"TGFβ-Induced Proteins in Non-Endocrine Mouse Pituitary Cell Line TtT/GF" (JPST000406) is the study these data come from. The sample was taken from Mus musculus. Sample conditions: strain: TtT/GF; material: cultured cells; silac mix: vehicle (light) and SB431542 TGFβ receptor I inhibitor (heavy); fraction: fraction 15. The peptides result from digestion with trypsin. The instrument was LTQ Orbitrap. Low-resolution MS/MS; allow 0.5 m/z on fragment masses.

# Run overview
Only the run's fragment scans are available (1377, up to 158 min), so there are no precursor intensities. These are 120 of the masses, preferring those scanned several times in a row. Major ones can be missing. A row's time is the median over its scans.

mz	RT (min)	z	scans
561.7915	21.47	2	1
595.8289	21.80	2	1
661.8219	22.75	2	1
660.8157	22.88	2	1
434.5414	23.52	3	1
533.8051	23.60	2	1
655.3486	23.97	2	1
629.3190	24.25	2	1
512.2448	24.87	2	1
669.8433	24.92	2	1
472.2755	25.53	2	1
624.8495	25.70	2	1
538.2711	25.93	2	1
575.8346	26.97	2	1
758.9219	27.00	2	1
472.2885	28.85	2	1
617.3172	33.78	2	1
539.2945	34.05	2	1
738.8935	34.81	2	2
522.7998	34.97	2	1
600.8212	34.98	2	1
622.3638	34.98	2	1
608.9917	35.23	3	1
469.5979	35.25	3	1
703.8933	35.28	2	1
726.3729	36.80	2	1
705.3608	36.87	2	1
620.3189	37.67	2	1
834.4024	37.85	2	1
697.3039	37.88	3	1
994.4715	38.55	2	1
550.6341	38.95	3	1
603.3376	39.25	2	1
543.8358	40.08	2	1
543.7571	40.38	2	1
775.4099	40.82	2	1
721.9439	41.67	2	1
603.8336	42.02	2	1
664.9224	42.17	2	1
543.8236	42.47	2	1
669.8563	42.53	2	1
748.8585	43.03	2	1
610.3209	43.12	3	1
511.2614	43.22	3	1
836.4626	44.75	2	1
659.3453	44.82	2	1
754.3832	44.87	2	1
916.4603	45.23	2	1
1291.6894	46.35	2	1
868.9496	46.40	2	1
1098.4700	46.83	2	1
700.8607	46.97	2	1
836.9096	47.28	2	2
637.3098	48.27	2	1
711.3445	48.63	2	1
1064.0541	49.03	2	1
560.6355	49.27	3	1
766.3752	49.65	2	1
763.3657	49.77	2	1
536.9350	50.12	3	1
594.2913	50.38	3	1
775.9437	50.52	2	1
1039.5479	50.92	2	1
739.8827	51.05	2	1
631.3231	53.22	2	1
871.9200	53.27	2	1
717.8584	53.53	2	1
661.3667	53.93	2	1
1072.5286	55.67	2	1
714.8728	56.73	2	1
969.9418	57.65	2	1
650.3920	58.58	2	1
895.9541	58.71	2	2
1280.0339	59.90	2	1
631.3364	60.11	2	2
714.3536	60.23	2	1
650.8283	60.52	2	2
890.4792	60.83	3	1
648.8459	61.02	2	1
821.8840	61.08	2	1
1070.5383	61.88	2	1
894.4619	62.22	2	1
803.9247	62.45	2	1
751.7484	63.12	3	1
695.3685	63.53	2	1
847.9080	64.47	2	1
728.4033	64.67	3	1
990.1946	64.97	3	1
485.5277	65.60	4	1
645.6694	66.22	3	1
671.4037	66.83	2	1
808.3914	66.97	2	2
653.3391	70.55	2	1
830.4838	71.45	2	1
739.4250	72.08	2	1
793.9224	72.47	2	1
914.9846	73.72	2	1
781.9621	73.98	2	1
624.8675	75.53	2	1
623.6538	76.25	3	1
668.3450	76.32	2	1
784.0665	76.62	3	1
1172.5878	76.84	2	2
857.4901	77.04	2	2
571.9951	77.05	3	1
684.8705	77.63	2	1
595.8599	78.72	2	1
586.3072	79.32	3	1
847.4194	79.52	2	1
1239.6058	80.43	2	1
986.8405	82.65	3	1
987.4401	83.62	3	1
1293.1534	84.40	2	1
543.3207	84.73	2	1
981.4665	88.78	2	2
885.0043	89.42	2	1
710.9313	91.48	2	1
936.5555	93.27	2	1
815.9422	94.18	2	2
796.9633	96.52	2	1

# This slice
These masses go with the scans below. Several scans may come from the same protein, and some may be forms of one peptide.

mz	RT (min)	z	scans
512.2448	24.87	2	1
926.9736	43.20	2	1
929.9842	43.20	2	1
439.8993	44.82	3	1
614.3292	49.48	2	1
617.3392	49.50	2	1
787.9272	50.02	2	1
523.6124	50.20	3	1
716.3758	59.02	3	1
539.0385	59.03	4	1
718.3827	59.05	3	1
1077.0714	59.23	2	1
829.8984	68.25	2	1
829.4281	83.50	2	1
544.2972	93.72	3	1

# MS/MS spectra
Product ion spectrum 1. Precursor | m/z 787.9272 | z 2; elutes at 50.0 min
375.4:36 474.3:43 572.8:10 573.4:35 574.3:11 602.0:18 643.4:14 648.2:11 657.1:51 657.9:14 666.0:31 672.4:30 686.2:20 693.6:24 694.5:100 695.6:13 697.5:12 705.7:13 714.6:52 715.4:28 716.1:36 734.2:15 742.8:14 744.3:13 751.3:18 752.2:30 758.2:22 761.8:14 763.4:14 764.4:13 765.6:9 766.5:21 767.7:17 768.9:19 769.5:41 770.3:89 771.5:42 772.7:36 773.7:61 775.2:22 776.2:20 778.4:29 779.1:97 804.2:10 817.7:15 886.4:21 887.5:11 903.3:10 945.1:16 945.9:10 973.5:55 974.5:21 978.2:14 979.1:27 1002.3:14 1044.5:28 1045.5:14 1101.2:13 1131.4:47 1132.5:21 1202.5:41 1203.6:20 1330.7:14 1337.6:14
Peptide call: FPQASASDVVVVHGR[Label:13C(6)] (0.99)
Source protein: 3-ketoacyl-CoA thiolase A, peroxisomal (Acaa1a, Q921H8)
Labelled peaks:
  779.1 prec-H2O²⁺
  973.5 y9
  714.6 y14²⁺
  1131.4 y11
  474.3 y4
  771.5 y7
  1202.5 y12
  375.4 y3
  573.4 y5
  666.0 y13²⁺
  672.4 y6
  1044.5 y10
  886.4 y8 or b9-NH3
  974.5 y9 13C
  1132.5 y11 13C
  1203.6 y12 13C
  602.0 y12²⁺ or b6
  1337.6 b13
  1045.5 y10 13C
  1330.7 y13
  1002.3 b10
  804.2 b8
  903.3 b9

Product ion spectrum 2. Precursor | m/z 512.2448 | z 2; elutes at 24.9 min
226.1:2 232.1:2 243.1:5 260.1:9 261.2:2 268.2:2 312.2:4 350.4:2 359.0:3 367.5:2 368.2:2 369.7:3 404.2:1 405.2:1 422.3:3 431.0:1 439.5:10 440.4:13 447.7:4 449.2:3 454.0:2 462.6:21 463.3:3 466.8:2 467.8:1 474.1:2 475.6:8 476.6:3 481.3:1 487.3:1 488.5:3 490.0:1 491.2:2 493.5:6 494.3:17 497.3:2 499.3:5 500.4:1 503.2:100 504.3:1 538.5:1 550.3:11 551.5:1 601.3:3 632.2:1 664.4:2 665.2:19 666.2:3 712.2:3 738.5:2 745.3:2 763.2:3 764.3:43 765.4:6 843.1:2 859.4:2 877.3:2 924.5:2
Peptide call: VC[Carbamidomethyl]VDTHMR[Label:13C(6)] (0.99)
Source protein: Fibrillin-1 (Fbn1, Q61554) (or a close relative)
Labelled peaks:
  503.2 prec-H2O²⁺
  764.3 y6
  462.6 y7²⁺
  665.2 y5
  550.3 y4
  260.1 b2
  765.4 y6 13C
  243.1 b2-NH3
  312.2 y2
  666.2 y5 13C
  712.2 b6
  449.2 y3
  359.0 b3
  474.1 b4
  551.5 y4 13C

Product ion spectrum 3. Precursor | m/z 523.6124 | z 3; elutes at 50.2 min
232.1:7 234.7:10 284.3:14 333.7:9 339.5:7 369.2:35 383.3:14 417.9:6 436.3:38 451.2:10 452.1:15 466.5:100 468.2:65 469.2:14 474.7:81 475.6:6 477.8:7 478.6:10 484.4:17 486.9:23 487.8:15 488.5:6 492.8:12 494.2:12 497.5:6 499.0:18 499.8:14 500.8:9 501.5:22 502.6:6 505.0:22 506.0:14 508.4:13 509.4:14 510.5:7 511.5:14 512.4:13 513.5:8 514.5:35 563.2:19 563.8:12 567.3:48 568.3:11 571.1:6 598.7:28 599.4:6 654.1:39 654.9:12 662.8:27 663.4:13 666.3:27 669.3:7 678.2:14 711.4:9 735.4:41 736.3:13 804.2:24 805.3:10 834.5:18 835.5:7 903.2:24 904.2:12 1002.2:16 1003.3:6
Against scan 1, the neutral mass is about 6.02 Da lighter. Shared peaks include that scan's b8, b9 and b10. Moved by the same mass, divided by the ion's charge: that scan's y3 to 369.2, y4 to 468.2, y5 to 567.3, y6 to 666.3, y13²⁺ to 662.8.
Peptide call: FPQASASDVVVVHGR (0.99)
Source protein: 3-ketoacyl-CoA thiolase A, peroxisomal (Acaa1a, Q921H8)
Labelled peaks:
  474.7 y14³⁺
  468.2 y4
  567.3 y5
  369.2 y3
  598.7 y12²⁺
  662.8 y13²⁺
  666.3 y6
  804.2 b8
  903.2 b9
  563.2 y11²⁺
  484.4 y9²⁺
  1002.2 b10
  452.1 b9²⁺
  383.3 y7²⁺
  284.3 y5²⁺
  469.2 y4 13C
  904.2 b9 13C
  492.8 b10-H2O²⁺
  568.3 y5 13C
  234.7 y4²⁺
  451.2 y4-NH3
  805.3 b8 13C
  333.7 y6²⁺
  711.4 y14²⁺
  232.1 y2
  669.3 b13²⁺
  1003.3 b10 13C

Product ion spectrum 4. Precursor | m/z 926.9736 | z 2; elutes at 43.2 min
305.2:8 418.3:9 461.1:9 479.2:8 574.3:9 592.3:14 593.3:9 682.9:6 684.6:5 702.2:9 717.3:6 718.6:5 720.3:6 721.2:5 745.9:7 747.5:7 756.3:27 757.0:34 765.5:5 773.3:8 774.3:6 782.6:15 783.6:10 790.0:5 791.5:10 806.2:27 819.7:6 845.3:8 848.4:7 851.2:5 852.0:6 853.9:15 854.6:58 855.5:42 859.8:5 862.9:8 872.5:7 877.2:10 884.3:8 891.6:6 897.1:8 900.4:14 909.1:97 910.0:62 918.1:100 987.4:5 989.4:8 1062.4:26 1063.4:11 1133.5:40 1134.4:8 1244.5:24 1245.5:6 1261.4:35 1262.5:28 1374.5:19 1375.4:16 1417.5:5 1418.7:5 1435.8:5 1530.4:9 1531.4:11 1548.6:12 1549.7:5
Peptide call: EIVHIQAGQC[Carbamidomethyl]GNQIGTK (0.99)
Source protein: Tubulin beta-6 chain (Tubb6, Q922F4)
Labelled peaks:
  918.1 prec-H2O²⁺
  1133.5 y11
  1261.4 y12
  1262.5 y12 13C
  756.3 y14²⁺
  806.2 y15²⁺
  1062.4 y10
  1244.5 y12-NH3
  1374.5 y13
  1375.4 y13 13C
  592.3 b5
  1548.6 b14
  1063.4 y10 13C
  791.5 b7
  877.2 y8
  418.3 y4
  461.1 b4-H2O
  574.3 b5-H2O
  702.2 b6-H2O
  1134.4 y11 13C
  305.2 y3
  479.2 b4
  773.3 b7-H2O
  848.4 b8
  717.3 y7
  720.3 b6
  1245.5 y12-NH3 13C
  1549.7 b14 13C
  1417.5 b13-H2O
  1418.7 b13-H2O 13C
  987.4 y9-H2O

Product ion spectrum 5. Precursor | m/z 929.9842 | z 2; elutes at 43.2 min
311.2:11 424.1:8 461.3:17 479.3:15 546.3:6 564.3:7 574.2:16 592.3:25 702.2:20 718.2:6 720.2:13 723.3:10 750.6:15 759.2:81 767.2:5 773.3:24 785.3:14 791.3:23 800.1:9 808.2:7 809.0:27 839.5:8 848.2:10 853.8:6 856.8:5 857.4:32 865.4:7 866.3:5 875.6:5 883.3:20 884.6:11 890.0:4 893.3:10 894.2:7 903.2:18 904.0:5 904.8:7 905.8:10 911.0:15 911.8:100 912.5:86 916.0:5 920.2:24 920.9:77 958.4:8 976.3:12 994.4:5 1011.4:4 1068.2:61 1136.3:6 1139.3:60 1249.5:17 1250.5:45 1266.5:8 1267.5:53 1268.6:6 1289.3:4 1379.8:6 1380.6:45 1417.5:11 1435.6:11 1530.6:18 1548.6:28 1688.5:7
Relative to scan 4, the neutral mass is about 6.02 Da heavier. Shared peaks include that scan's b4, b5, b6, b7, b8 and b14. Moved by the same mass: scan 4's y3 to 311.2, y4 to 424.1, y7 to 723.3, y8 to 883.3, y10 to 1068.2.
Peptide call: EIVHIQAGQC[Carbamidomethyl]GNQIGTK[Label:13C(6)] (0.99)
Source protein: Tubulin beta-6 chain (Tubb6, Q922F4)
Labelled peaks:
  759.2 y14²⁺
  920.9 prec-H2O²⁺
  1068.2 y10
  1139.3 y11
  1267.5 y12
  1250.5 y12-NH3
  1380.6 y13
  1548.6 b14
  809.0 y15²⁺
  592.3 b5
  773.3 b7-H2O
  791.3 b7
  883.3 y8
  702.2 b6-H2O
  1530.6 b14-H2O
  1249.5 y12-H2O
  461.3 b4-H2O
  574.2 b5-H2O
  479.3 b4
  720.2 b6
  976.3 b9
  1435.6 b13
  1417.5 b13-H2O
  311.2 y3
  848.2 b8
  723.3 y7
  958.4 b9-H2O
  424.1 y4
  564.3 a5
  853.8 b16²⁺
  718.2 b13²⁺
  1268.6 y12 13C
  1136.3 b10
  994.4 y9-NH3
  1011.4 y9
  1289.3 b12-H2O

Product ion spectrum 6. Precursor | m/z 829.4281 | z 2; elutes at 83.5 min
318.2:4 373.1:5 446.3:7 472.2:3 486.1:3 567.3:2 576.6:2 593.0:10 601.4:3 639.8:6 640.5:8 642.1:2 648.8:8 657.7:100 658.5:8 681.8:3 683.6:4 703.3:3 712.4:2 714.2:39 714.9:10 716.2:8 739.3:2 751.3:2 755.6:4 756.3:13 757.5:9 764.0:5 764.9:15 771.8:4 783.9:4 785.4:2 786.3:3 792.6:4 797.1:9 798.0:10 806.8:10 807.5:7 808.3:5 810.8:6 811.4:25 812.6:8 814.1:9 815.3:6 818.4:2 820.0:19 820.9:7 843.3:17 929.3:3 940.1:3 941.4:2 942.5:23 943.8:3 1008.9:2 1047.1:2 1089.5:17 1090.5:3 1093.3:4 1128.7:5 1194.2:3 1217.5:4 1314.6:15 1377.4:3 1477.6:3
Peptide call: TELPQFVSYFQHR[Label:13C(6)] (0.99)
Source protein: Tubulin--tyrosine ligase-like protein 12 (Ttll12, Q3UDE2)
Labelled peaks:
  657.7 y10²⁺
  714.2 y11²⁺
  942.5 y7
  843.3 y6
  1089.5 y8
  1314.6 y10
  756.3 y5
  716.2 b6
  446.3 y3
  1217.5 y9
  318.2 y2
  1477.6 b12
  1090.5 y8 13C

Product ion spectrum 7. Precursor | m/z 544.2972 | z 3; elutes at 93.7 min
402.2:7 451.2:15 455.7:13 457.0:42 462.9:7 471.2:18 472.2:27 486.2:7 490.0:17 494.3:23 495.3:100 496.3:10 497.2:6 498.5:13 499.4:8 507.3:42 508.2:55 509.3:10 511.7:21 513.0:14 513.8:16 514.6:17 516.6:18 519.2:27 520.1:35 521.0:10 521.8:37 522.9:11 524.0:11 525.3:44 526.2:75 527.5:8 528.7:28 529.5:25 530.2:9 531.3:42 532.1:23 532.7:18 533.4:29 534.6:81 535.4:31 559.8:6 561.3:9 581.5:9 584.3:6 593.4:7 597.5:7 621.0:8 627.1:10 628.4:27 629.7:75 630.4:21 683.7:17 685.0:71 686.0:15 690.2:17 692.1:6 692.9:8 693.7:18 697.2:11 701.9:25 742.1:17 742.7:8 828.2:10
Peptide call: FPQPLNMLEHLASK[Label:13C(6)] (0.99)
Source protein: Neutral alpha-glucosidase AB (Ganab, Q8BHN3)
Labelled peaks:
  495.3 y13³⁺
  629.7 y11²⁺
  525.3 y9²⁺
  697.2 b6
  561.3 y5
  581.5 y10²⁺
  742.7 y13²⁺
  402.2 y7²⁺

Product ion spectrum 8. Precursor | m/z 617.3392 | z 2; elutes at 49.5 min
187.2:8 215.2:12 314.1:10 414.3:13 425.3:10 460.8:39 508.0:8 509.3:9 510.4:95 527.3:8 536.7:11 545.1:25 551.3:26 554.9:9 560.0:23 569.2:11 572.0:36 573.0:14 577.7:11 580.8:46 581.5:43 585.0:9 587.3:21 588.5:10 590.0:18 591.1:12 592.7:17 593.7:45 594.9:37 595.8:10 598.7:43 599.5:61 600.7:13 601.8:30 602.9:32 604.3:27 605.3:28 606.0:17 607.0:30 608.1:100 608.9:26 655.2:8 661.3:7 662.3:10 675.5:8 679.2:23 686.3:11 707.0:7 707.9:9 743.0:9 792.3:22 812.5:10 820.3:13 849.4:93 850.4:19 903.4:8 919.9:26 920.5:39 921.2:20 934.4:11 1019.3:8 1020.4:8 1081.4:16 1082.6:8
Peptide call: DVVAGIQHNFK[Label:13C(6)] (0.99)
Source protein: 5'-nucleotidase domain-containing protein 1 (Nt5dc1, Q8C5P5)
Labelled peaks:
  608.1 prec-H2O²⁺
  510.4 y9²⁺
  849.4 y7
  920.5 y8
  460.8 y8²⁺
  551.3 y4
  560.0 y10²⁺
  679.2 y5
  792.3 y6
  850.4 y7 13C
  1081.4 b10
  414.3 y3
  820.3 b8
  215.2 b2
  934.4 b9
  425.3 y7²⁺
  314.1 b3
  662.3 y5-NH3
  903.4 y8-NH3
  1019.3 y9
  187.2 a2
  1082.6 b10 13C
  527.3 a6
  655.2 a7
  661.3 y5-H2O

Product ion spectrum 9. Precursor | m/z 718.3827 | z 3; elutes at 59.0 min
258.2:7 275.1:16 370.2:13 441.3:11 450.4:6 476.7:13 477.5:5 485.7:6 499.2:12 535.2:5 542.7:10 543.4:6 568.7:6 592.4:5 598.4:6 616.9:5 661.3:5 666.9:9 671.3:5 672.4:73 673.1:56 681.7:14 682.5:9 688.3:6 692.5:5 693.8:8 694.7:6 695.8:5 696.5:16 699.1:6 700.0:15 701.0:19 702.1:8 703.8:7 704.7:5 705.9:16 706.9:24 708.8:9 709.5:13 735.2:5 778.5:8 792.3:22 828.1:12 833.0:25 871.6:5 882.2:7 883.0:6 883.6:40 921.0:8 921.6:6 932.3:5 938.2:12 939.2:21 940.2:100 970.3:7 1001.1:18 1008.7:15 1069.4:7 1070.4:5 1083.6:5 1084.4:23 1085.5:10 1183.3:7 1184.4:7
Peptide call: HHITPLLSAVYEGHVSC[Carbamidomethyl]VK[Label:13C(6)] (0.99)
Source protein: Myotrophin (Mtpn, P62774)
Labelled peaks:
  940.2 y17²⁺
  672.4 b12-H2O²⁺
  673.1 y18³⁺
  883.6 y16²⁺
  833.0 y15²⁺
  1084.4 y9
  792.3 y7
  701.0 b13-H2O²⁺
  1001.1 b18²⁺
  275.1 b2
  1008.7 y18²⁺
  681.7 b12²⁺
  476.7 b9-H2O²⁺
  370.2 b3-H2O
  828.1 b15²⁺
  499.2 y4
  542.7 y9²⁺
  1085.5 y9 13C
  778.5 b14²⁺
  1069.4 b10
  1183.3 y10
  970.3 b9
  921.6 y8
  598.4 y5
  450.4 b8²⁺
  735.2 y6
  592.4 y10²⁺
  616.9 b11²⁺
  535.2 b10²⁺
  1070.4 b10 13C

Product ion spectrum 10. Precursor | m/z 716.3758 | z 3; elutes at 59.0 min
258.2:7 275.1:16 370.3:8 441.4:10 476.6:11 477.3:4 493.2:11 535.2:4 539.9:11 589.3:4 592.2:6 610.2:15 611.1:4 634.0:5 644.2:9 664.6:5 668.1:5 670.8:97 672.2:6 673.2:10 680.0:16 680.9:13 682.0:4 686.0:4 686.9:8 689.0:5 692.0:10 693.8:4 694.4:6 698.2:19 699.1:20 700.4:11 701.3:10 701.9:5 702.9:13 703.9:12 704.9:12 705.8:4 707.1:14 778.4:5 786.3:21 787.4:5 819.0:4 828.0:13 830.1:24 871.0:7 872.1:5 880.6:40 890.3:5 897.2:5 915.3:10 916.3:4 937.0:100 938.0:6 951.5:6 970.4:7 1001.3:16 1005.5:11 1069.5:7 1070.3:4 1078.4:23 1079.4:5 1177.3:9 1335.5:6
Compared with scan 9, this peptide measures about 6.02 Da lighter. Recurring here: scan 9's b2, b9, b10, b10²⁺, b14²⁺, b15²⁺ and b18²⁺. Shifted by that mass: that scan's y4 to 493.2, y5 to 592.2, y7 to 786.3, y8 to 915.3, y9 to 1078.4.
Peptide call: HHITPLLSAVYEGHVSC[Carbamidomethyl]VK (0.99)
Source protein: Myotrophin (Mtpn, P62774)
Labelled peaks:
  937.0 y17²⁺
  670.8 y18³⁺
  880.6 y16²⁺
  830.1 y15²⁺
  1078.4 y9
  786.3 y7
  1001.3 b18²⁺
  275.1 b2
  828.0 b15²⁺
  493.2 y4
  1005.5 y18²⁺
  539.9 y9²⁺
  476.6 b9-H2O²⁺
  915.3 y8
  1177.3 y10
  370.3 b3-H2O
  970.4 b9
  1069.5 b10
  592.2 y5
  1335.5 y12
  672.2 b12-H2O²⁺
  951.5 b17²⁺
  1079.4 y9 13C
  778.4 b14²⁺
  787.4 y7 13C
  819.0 b15-H2O²⁺
  916.3 y8 13C
  589.3 y10²⁺
  535.2 b10²⁺

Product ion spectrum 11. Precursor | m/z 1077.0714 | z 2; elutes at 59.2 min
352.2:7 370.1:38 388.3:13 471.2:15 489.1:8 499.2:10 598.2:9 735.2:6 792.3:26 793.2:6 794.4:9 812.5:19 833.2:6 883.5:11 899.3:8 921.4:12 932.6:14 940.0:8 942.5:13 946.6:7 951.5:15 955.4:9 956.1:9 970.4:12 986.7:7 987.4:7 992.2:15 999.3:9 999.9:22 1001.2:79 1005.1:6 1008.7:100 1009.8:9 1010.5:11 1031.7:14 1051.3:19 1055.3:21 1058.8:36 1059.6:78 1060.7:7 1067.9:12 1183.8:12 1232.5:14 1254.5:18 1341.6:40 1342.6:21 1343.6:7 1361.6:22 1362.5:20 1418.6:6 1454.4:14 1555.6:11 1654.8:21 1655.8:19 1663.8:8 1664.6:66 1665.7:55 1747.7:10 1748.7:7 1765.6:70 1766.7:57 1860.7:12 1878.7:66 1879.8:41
Same neutral mass as scan 9, at another charge and at about the same time. Shared peaks include that scan's y5, y6, y7, y8, y15²⁺, y16²⁺, y17²⁺ and y18²⁺.
Peptide call: HHITPLLSAVYEGHVSC[Carbamidomethyl]VK[Label:13C(6)] (0.99)
Source protein: Myotrophin (Mtpn, P62774)
Labelled peaks:
  1008.7 y18²⁺
  1001.2 b18²⁺
  1765.6 y16
  1664.6 y15
  1878.7 y17
  1766.7 y16 13C
  1665.7 y15 13C
  1879.8 y17 13C
  1341.6 y12
  370.1 b3-H2O
  792.3 y7
  1361.6 b12
  1342.6 y12 13C
  1654.8 b15
  1362.5 b12 13C
  812.5 b7
  1655.8 b15 13C
  1254.5 y11
  951.5 b17²⁺
  471.2 b4-H2O
  1232.5 b11
  1454.4 y13
  388.3 b3
  942.5 a9 or b17-H2O²⁺
  921.4 y8
  1067.9 prec-H2O²⁺
  970.4 b9
  883.5 y16²⁺
  1555.6 b14
  1747.7 y16-H2O
  499.2 y4
  598.2 y5
  794.4 b7-H2O
  940.0 y17²⁺
  489.1 b4
  899.3 b8
  735.2 y6
  793.2 y7 13C
  833.2 y15²⁺
  1418.6 b13

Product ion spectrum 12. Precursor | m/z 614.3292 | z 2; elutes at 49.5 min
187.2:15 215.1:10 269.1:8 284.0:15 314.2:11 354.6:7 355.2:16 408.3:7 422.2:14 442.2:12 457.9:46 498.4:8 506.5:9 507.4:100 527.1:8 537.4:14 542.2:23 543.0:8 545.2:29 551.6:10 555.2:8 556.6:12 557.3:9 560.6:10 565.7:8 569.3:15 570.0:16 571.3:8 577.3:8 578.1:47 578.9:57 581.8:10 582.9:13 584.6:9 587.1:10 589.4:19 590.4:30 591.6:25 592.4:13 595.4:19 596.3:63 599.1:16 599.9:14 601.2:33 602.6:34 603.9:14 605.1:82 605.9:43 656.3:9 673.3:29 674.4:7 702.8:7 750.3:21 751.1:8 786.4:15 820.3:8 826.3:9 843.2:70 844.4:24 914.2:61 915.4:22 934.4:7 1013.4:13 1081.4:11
Against scan 8, this peptide measures about 6.02 Da lighter. Shared peaks include scan 8's b2, b3, b8, b9 and b10. Shifted by that mass: scan 8's y3 to 408.3, y4 to 545.2, y5 to 673.3, y6 to 786.4, y7 to 843.2.
Peptide call: DVVAGIQHNFK (0.99)
Source protein: 5'-nucleotidase domain-containing protein 1 (Nt5dc1, Q8C5P5)
Labelled peaks:
  507.4 y9²⁺
  605.1 prec-H2O²⁺
  843.2 y7
  914.2 y8
  457.9 y8²⁺
  545.2 y4
  673.3 y5
  844.4 y7 13C
  786.4 y6
  422.2 y7²⁺
  1013.4 y9
  442.2 b5
  1081.4 b10
  314.2 b3
  215.1 b2
  826.3 y7-NH3
  820.3 b8
  555.2 b6
  934.4 b9
  674.4 y5 13C
  408.3 y3

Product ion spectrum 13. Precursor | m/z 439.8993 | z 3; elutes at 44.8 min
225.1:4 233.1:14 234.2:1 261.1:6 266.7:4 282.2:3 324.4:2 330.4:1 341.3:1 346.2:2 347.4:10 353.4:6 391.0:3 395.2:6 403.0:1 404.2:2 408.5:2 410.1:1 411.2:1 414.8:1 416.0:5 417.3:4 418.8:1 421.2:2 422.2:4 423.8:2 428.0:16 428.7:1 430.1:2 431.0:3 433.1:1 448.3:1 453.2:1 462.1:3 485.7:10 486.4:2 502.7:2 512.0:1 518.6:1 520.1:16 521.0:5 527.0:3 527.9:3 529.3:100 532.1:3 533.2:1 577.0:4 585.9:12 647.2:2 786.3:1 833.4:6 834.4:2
Peptide call: FLSHWDHITR[Label:13C(6)] (0.99)
Source protein: Enoyl-CoA hydratase, mitochondrial (Echs1, Q8BH95)
Labelled peaks:
  529.3 y8²⁺
  520.1 y8-H2O²⁺
  233.1 a2
  585.9 y9²⁺
  485.7 y7²⁺
  347.4 y8-H2O³⁺
  833.4 y6
  395.2 y3
  261.1 b2
  266.7 y4²⁺
  417.3 y6²⁺
  282.2 y2
  462.1 b7²⁺
  532.1 y4
  834.4 y6 13C

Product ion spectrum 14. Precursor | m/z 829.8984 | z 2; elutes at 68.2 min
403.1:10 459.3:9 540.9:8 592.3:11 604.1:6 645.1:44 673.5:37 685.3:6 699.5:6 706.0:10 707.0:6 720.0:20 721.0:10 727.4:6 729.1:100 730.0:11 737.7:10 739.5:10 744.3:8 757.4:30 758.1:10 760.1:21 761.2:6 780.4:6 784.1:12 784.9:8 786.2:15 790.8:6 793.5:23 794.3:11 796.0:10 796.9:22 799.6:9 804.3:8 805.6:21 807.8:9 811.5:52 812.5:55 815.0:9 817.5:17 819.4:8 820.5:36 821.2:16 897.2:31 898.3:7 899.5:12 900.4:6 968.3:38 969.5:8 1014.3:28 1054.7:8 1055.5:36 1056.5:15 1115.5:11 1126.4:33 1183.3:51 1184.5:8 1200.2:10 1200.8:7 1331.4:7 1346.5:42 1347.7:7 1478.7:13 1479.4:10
Peptide call: AIQYGASAHDWMFR[Label:13C(6)] (0.99)
Source protein: Branched-chain-amino-acid aminotransferase, mitochondrial (Bcat2, O35855)
Labelled peaks:
  1183.3 y10
  645.1 y4
  1346.5 y11
  968.3 y7
  673.5 y11²⁺
  1055.5 y8
  820.5 prec-H2O²⁺
  1126.4 y9
  897.2 y6
  1014.3 b10
  760.1 y5
  1056.5 y8 13C
  1478.7 b13
  899.5 b9
  592.3 y10²⁺
  737.7 y12²⁺
  1200.2 b11
  459.3 y3
  969.5 y7 13C
  744.3 b8-H2O
  898.3 y6 13C
  1331.4 b12
  1347.7 y11 13C
  761.2 y5 13C
  604.1 b6
  900.4 b9 13C

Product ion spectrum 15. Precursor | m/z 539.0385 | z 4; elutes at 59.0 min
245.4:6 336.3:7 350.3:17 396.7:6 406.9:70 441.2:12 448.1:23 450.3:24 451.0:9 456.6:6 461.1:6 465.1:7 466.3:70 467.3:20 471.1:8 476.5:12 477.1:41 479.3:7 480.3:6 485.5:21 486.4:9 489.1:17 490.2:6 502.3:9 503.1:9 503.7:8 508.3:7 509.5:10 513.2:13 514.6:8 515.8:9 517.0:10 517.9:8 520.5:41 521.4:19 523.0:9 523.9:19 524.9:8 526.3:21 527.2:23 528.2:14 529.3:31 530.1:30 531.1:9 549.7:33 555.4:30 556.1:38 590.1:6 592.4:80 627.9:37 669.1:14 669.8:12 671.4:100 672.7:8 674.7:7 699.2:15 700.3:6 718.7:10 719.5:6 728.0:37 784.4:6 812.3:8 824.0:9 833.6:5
Peptide call: HHITPLLSAVYEGHVSC[Carbamidomethyl]VK[Label:13C(6)] (0.99)
Source protein: Myotrophin (Mtpn, P62774)
Labelled peaks:
  671.4 y12²⁺
  592.4 y10²⁺
  406.9 b7²⁺
  556.1 y15³⁺
  728.0 y13²⁺
  627.9 y11²⁺
  450.3 b8²⁺
  489.1 b4
  350.3 b6²⁺
  699.2 b6
  812.3 b7
  490.2 b4 13C
  700.3 b6 13C
  245.4 b4²⁺
  396.7 y7²⁺

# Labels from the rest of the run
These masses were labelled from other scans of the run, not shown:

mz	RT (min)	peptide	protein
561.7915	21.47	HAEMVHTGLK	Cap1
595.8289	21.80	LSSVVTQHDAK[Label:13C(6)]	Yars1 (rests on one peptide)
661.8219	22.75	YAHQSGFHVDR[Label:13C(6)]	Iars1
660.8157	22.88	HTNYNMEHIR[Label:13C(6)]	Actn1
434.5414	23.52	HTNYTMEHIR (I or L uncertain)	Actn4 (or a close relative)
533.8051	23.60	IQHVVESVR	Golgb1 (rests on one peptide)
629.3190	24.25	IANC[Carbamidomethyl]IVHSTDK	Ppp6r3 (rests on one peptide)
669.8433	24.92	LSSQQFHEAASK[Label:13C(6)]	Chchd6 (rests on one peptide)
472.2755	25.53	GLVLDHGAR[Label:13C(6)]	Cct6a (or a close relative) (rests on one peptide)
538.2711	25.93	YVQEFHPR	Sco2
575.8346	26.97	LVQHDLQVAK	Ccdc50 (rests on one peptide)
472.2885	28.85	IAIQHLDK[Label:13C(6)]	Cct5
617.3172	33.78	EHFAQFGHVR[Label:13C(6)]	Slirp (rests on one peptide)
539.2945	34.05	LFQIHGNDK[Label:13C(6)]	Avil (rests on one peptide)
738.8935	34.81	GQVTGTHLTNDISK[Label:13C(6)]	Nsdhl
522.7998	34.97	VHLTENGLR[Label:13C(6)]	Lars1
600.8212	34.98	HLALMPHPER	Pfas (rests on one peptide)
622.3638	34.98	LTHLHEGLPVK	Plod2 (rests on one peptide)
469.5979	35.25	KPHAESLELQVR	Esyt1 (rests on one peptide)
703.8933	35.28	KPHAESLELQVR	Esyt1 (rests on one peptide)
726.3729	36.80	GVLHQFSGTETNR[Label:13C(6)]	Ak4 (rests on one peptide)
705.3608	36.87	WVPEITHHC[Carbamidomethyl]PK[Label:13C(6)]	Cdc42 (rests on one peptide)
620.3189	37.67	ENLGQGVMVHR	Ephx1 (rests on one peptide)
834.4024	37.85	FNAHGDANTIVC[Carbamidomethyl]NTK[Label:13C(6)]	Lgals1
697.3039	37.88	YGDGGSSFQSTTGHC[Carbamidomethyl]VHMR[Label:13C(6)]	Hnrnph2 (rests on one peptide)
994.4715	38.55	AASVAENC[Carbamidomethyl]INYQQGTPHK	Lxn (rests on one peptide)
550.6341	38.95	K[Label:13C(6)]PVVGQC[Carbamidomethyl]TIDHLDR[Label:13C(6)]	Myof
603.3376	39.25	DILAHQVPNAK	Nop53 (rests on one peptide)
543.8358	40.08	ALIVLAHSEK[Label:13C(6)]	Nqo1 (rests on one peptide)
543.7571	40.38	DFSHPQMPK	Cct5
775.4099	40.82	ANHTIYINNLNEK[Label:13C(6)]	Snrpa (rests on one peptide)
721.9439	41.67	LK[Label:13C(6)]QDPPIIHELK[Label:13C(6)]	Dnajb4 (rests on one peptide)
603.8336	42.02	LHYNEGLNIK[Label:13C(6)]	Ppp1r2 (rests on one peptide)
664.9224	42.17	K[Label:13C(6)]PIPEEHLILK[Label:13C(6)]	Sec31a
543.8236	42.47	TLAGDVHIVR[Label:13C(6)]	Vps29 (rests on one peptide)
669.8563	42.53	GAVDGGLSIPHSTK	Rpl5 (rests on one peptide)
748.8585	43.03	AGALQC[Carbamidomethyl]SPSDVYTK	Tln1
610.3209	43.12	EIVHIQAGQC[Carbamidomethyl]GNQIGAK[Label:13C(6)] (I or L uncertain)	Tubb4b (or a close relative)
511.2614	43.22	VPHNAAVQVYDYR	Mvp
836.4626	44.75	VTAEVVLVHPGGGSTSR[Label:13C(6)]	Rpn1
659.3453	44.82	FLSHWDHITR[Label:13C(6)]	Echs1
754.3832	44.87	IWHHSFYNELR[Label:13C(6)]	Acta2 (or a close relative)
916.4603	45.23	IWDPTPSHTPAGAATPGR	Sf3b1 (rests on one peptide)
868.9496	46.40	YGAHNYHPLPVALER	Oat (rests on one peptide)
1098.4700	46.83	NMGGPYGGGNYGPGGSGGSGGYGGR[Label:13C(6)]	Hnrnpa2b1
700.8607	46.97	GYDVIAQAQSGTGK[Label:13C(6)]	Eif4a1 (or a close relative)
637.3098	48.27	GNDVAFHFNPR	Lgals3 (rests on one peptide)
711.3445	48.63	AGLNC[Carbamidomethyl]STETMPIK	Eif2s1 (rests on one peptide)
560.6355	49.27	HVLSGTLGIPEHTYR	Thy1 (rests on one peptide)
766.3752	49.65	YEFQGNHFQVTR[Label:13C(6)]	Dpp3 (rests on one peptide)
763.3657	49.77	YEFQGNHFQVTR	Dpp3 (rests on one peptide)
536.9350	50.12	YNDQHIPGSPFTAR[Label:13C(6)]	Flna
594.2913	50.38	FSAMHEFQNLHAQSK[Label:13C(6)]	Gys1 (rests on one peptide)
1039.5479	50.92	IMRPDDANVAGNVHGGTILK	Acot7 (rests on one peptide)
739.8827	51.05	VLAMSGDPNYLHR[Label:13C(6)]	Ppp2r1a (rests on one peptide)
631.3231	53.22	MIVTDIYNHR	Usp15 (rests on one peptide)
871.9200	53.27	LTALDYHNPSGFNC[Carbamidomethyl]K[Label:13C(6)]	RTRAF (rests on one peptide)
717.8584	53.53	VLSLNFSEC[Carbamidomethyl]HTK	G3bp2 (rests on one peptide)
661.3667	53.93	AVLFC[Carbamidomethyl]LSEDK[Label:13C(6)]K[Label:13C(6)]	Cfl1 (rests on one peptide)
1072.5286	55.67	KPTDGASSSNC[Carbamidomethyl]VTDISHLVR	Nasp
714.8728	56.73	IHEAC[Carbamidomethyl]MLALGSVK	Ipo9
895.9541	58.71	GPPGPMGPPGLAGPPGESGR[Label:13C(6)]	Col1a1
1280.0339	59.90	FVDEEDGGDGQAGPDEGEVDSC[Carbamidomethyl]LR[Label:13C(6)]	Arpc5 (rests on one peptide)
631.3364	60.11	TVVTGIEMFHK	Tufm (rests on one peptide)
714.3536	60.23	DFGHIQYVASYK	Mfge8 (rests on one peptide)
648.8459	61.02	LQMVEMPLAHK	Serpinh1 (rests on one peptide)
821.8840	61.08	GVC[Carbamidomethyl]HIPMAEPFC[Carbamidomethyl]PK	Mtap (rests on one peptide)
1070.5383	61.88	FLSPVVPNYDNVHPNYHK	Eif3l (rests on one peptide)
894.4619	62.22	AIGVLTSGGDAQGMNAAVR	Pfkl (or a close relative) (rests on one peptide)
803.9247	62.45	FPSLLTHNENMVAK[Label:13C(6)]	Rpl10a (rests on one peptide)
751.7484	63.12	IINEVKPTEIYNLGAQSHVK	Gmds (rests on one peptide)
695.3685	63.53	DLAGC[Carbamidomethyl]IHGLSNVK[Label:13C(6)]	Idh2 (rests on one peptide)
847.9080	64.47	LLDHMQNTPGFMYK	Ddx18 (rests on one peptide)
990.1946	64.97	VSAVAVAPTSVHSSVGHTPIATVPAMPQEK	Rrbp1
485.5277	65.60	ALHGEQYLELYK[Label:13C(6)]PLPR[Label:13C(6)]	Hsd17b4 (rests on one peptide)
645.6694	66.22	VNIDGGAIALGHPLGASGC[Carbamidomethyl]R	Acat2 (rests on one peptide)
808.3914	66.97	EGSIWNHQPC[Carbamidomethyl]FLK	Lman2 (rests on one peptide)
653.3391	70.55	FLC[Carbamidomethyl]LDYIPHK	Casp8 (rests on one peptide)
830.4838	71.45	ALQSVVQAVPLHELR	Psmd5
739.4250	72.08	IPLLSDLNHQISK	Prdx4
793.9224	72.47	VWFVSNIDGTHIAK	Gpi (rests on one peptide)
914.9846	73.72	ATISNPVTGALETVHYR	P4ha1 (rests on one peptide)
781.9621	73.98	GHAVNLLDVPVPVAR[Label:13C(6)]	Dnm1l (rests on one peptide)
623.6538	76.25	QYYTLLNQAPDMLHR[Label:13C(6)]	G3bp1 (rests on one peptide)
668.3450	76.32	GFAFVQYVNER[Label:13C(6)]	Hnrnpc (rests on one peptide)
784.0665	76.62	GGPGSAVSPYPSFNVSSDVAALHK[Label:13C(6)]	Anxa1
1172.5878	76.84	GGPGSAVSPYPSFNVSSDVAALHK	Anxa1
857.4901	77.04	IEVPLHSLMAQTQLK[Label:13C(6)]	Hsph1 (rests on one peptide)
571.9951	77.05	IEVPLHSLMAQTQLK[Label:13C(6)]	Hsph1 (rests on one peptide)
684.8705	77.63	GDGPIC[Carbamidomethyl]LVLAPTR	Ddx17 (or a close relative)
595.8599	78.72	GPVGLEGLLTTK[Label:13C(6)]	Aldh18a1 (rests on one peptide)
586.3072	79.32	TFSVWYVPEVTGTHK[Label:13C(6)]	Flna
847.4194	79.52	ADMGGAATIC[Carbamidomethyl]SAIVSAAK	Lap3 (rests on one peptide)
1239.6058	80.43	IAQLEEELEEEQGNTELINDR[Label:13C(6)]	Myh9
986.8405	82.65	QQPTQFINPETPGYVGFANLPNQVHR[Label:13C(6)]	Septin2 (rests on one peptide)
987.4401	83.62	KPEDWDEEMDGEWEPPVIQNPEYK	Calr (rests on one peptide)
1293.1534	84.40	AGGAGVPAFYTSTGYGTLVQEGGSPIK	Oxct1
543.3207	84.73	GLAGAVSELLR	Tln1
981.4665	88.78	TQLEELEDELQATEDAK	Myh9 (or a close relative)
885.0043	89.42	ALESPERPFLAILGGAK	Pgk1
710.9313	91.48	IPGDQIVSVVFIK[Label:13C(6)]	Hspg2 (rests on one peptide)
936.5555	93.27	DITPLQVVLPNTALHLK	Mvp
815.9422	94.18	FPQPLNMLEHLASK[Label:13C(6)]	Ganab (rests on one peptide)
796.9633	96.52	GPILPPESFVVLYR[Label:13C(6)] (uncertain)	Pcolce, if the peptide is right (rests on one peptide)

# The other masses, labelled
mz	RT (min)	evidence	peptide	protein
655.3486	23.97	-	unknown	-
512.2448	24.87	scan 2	VC[Carbamidomethyl]VDTHMR[Label:13C(6)]	Fbn1 (or a close relative)
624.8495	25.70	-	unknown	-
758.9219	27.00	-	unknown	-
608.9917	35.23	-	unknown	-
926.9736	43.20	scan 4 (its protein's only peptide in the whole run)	EIVHIQAGQC[Carbamidomethyl]GNQIGTK	Tubb6 (rests on one peptide)
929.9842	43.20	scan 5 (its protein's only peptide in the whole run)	EIVHIQAGQC[Carbamidomethyl]GNQIGTK[Label:13C(6)]	Tubb6 (rests on one peptide)
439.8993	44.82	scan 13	FLSHWDHITR[Label:13C(6)]	Echs1
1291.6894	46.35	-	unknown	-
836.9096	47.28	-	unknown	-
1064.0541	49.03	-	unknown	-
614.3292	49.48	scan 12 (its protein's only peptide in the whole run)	DVVAGIQHNFK	Nt5dc1 (rests on one peptide)
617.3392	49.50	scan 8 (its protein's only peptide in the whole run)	DVVAGIQHNFK[Label:13C(6)]	Nt5dc1 (rests on one peptide)
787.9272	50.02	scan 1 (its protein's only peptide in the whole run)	FPQASASDVVVVHGR[Label:13C(6)]	Acaa1a (rests on one peptide)
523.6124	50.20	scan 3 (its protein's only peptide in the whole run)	FPQASASDVVVVHGR	Acaa1a (rests on one peptide)
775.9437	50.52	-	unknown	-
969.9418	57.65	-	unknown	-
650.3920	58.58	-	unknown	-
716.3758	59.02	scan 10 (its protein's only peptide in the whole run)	HHITPLLSAVYEGHVSC[Carbamidomethyl]VK	Mtpn (rests on one peptide)
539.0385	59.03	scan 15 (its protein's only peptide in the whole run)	HHITPLLSAVYEGHVSC[Carbamidomethyl]VK[Label:13C(6)]	Mtpn (rests on one peptide)
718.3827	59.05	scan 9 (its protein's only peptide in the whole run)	HHITPLLSAVYEGHVSC[Carbamidomethyl]VK[Label:13C(6)]	Mtpn (rests on one peptide)
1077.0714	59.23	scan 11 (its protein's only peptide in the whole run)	HHITPLLSAVYEGHVSC[Carbamidomethyl]VK[Label:13C(6)]	Mtpn (rests on one peptide)
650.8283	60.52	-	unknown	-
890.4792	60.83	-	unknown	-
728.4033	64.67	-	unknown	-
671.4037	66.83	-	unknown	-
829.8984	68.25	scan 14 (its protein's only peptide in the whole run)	AIQYGASAHDWMFR[Label:13C(6)]	Bcat2 (rests on one peptide)
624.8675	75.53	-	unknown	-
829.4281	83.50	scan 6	TELPQFVSYFQHR[Label:13C(6)]	Ttll12
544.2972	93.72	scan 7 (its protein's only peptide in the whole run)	FPQPLNMLEHLASK[Label:13C(6)]	Ganab (rests on one peptide)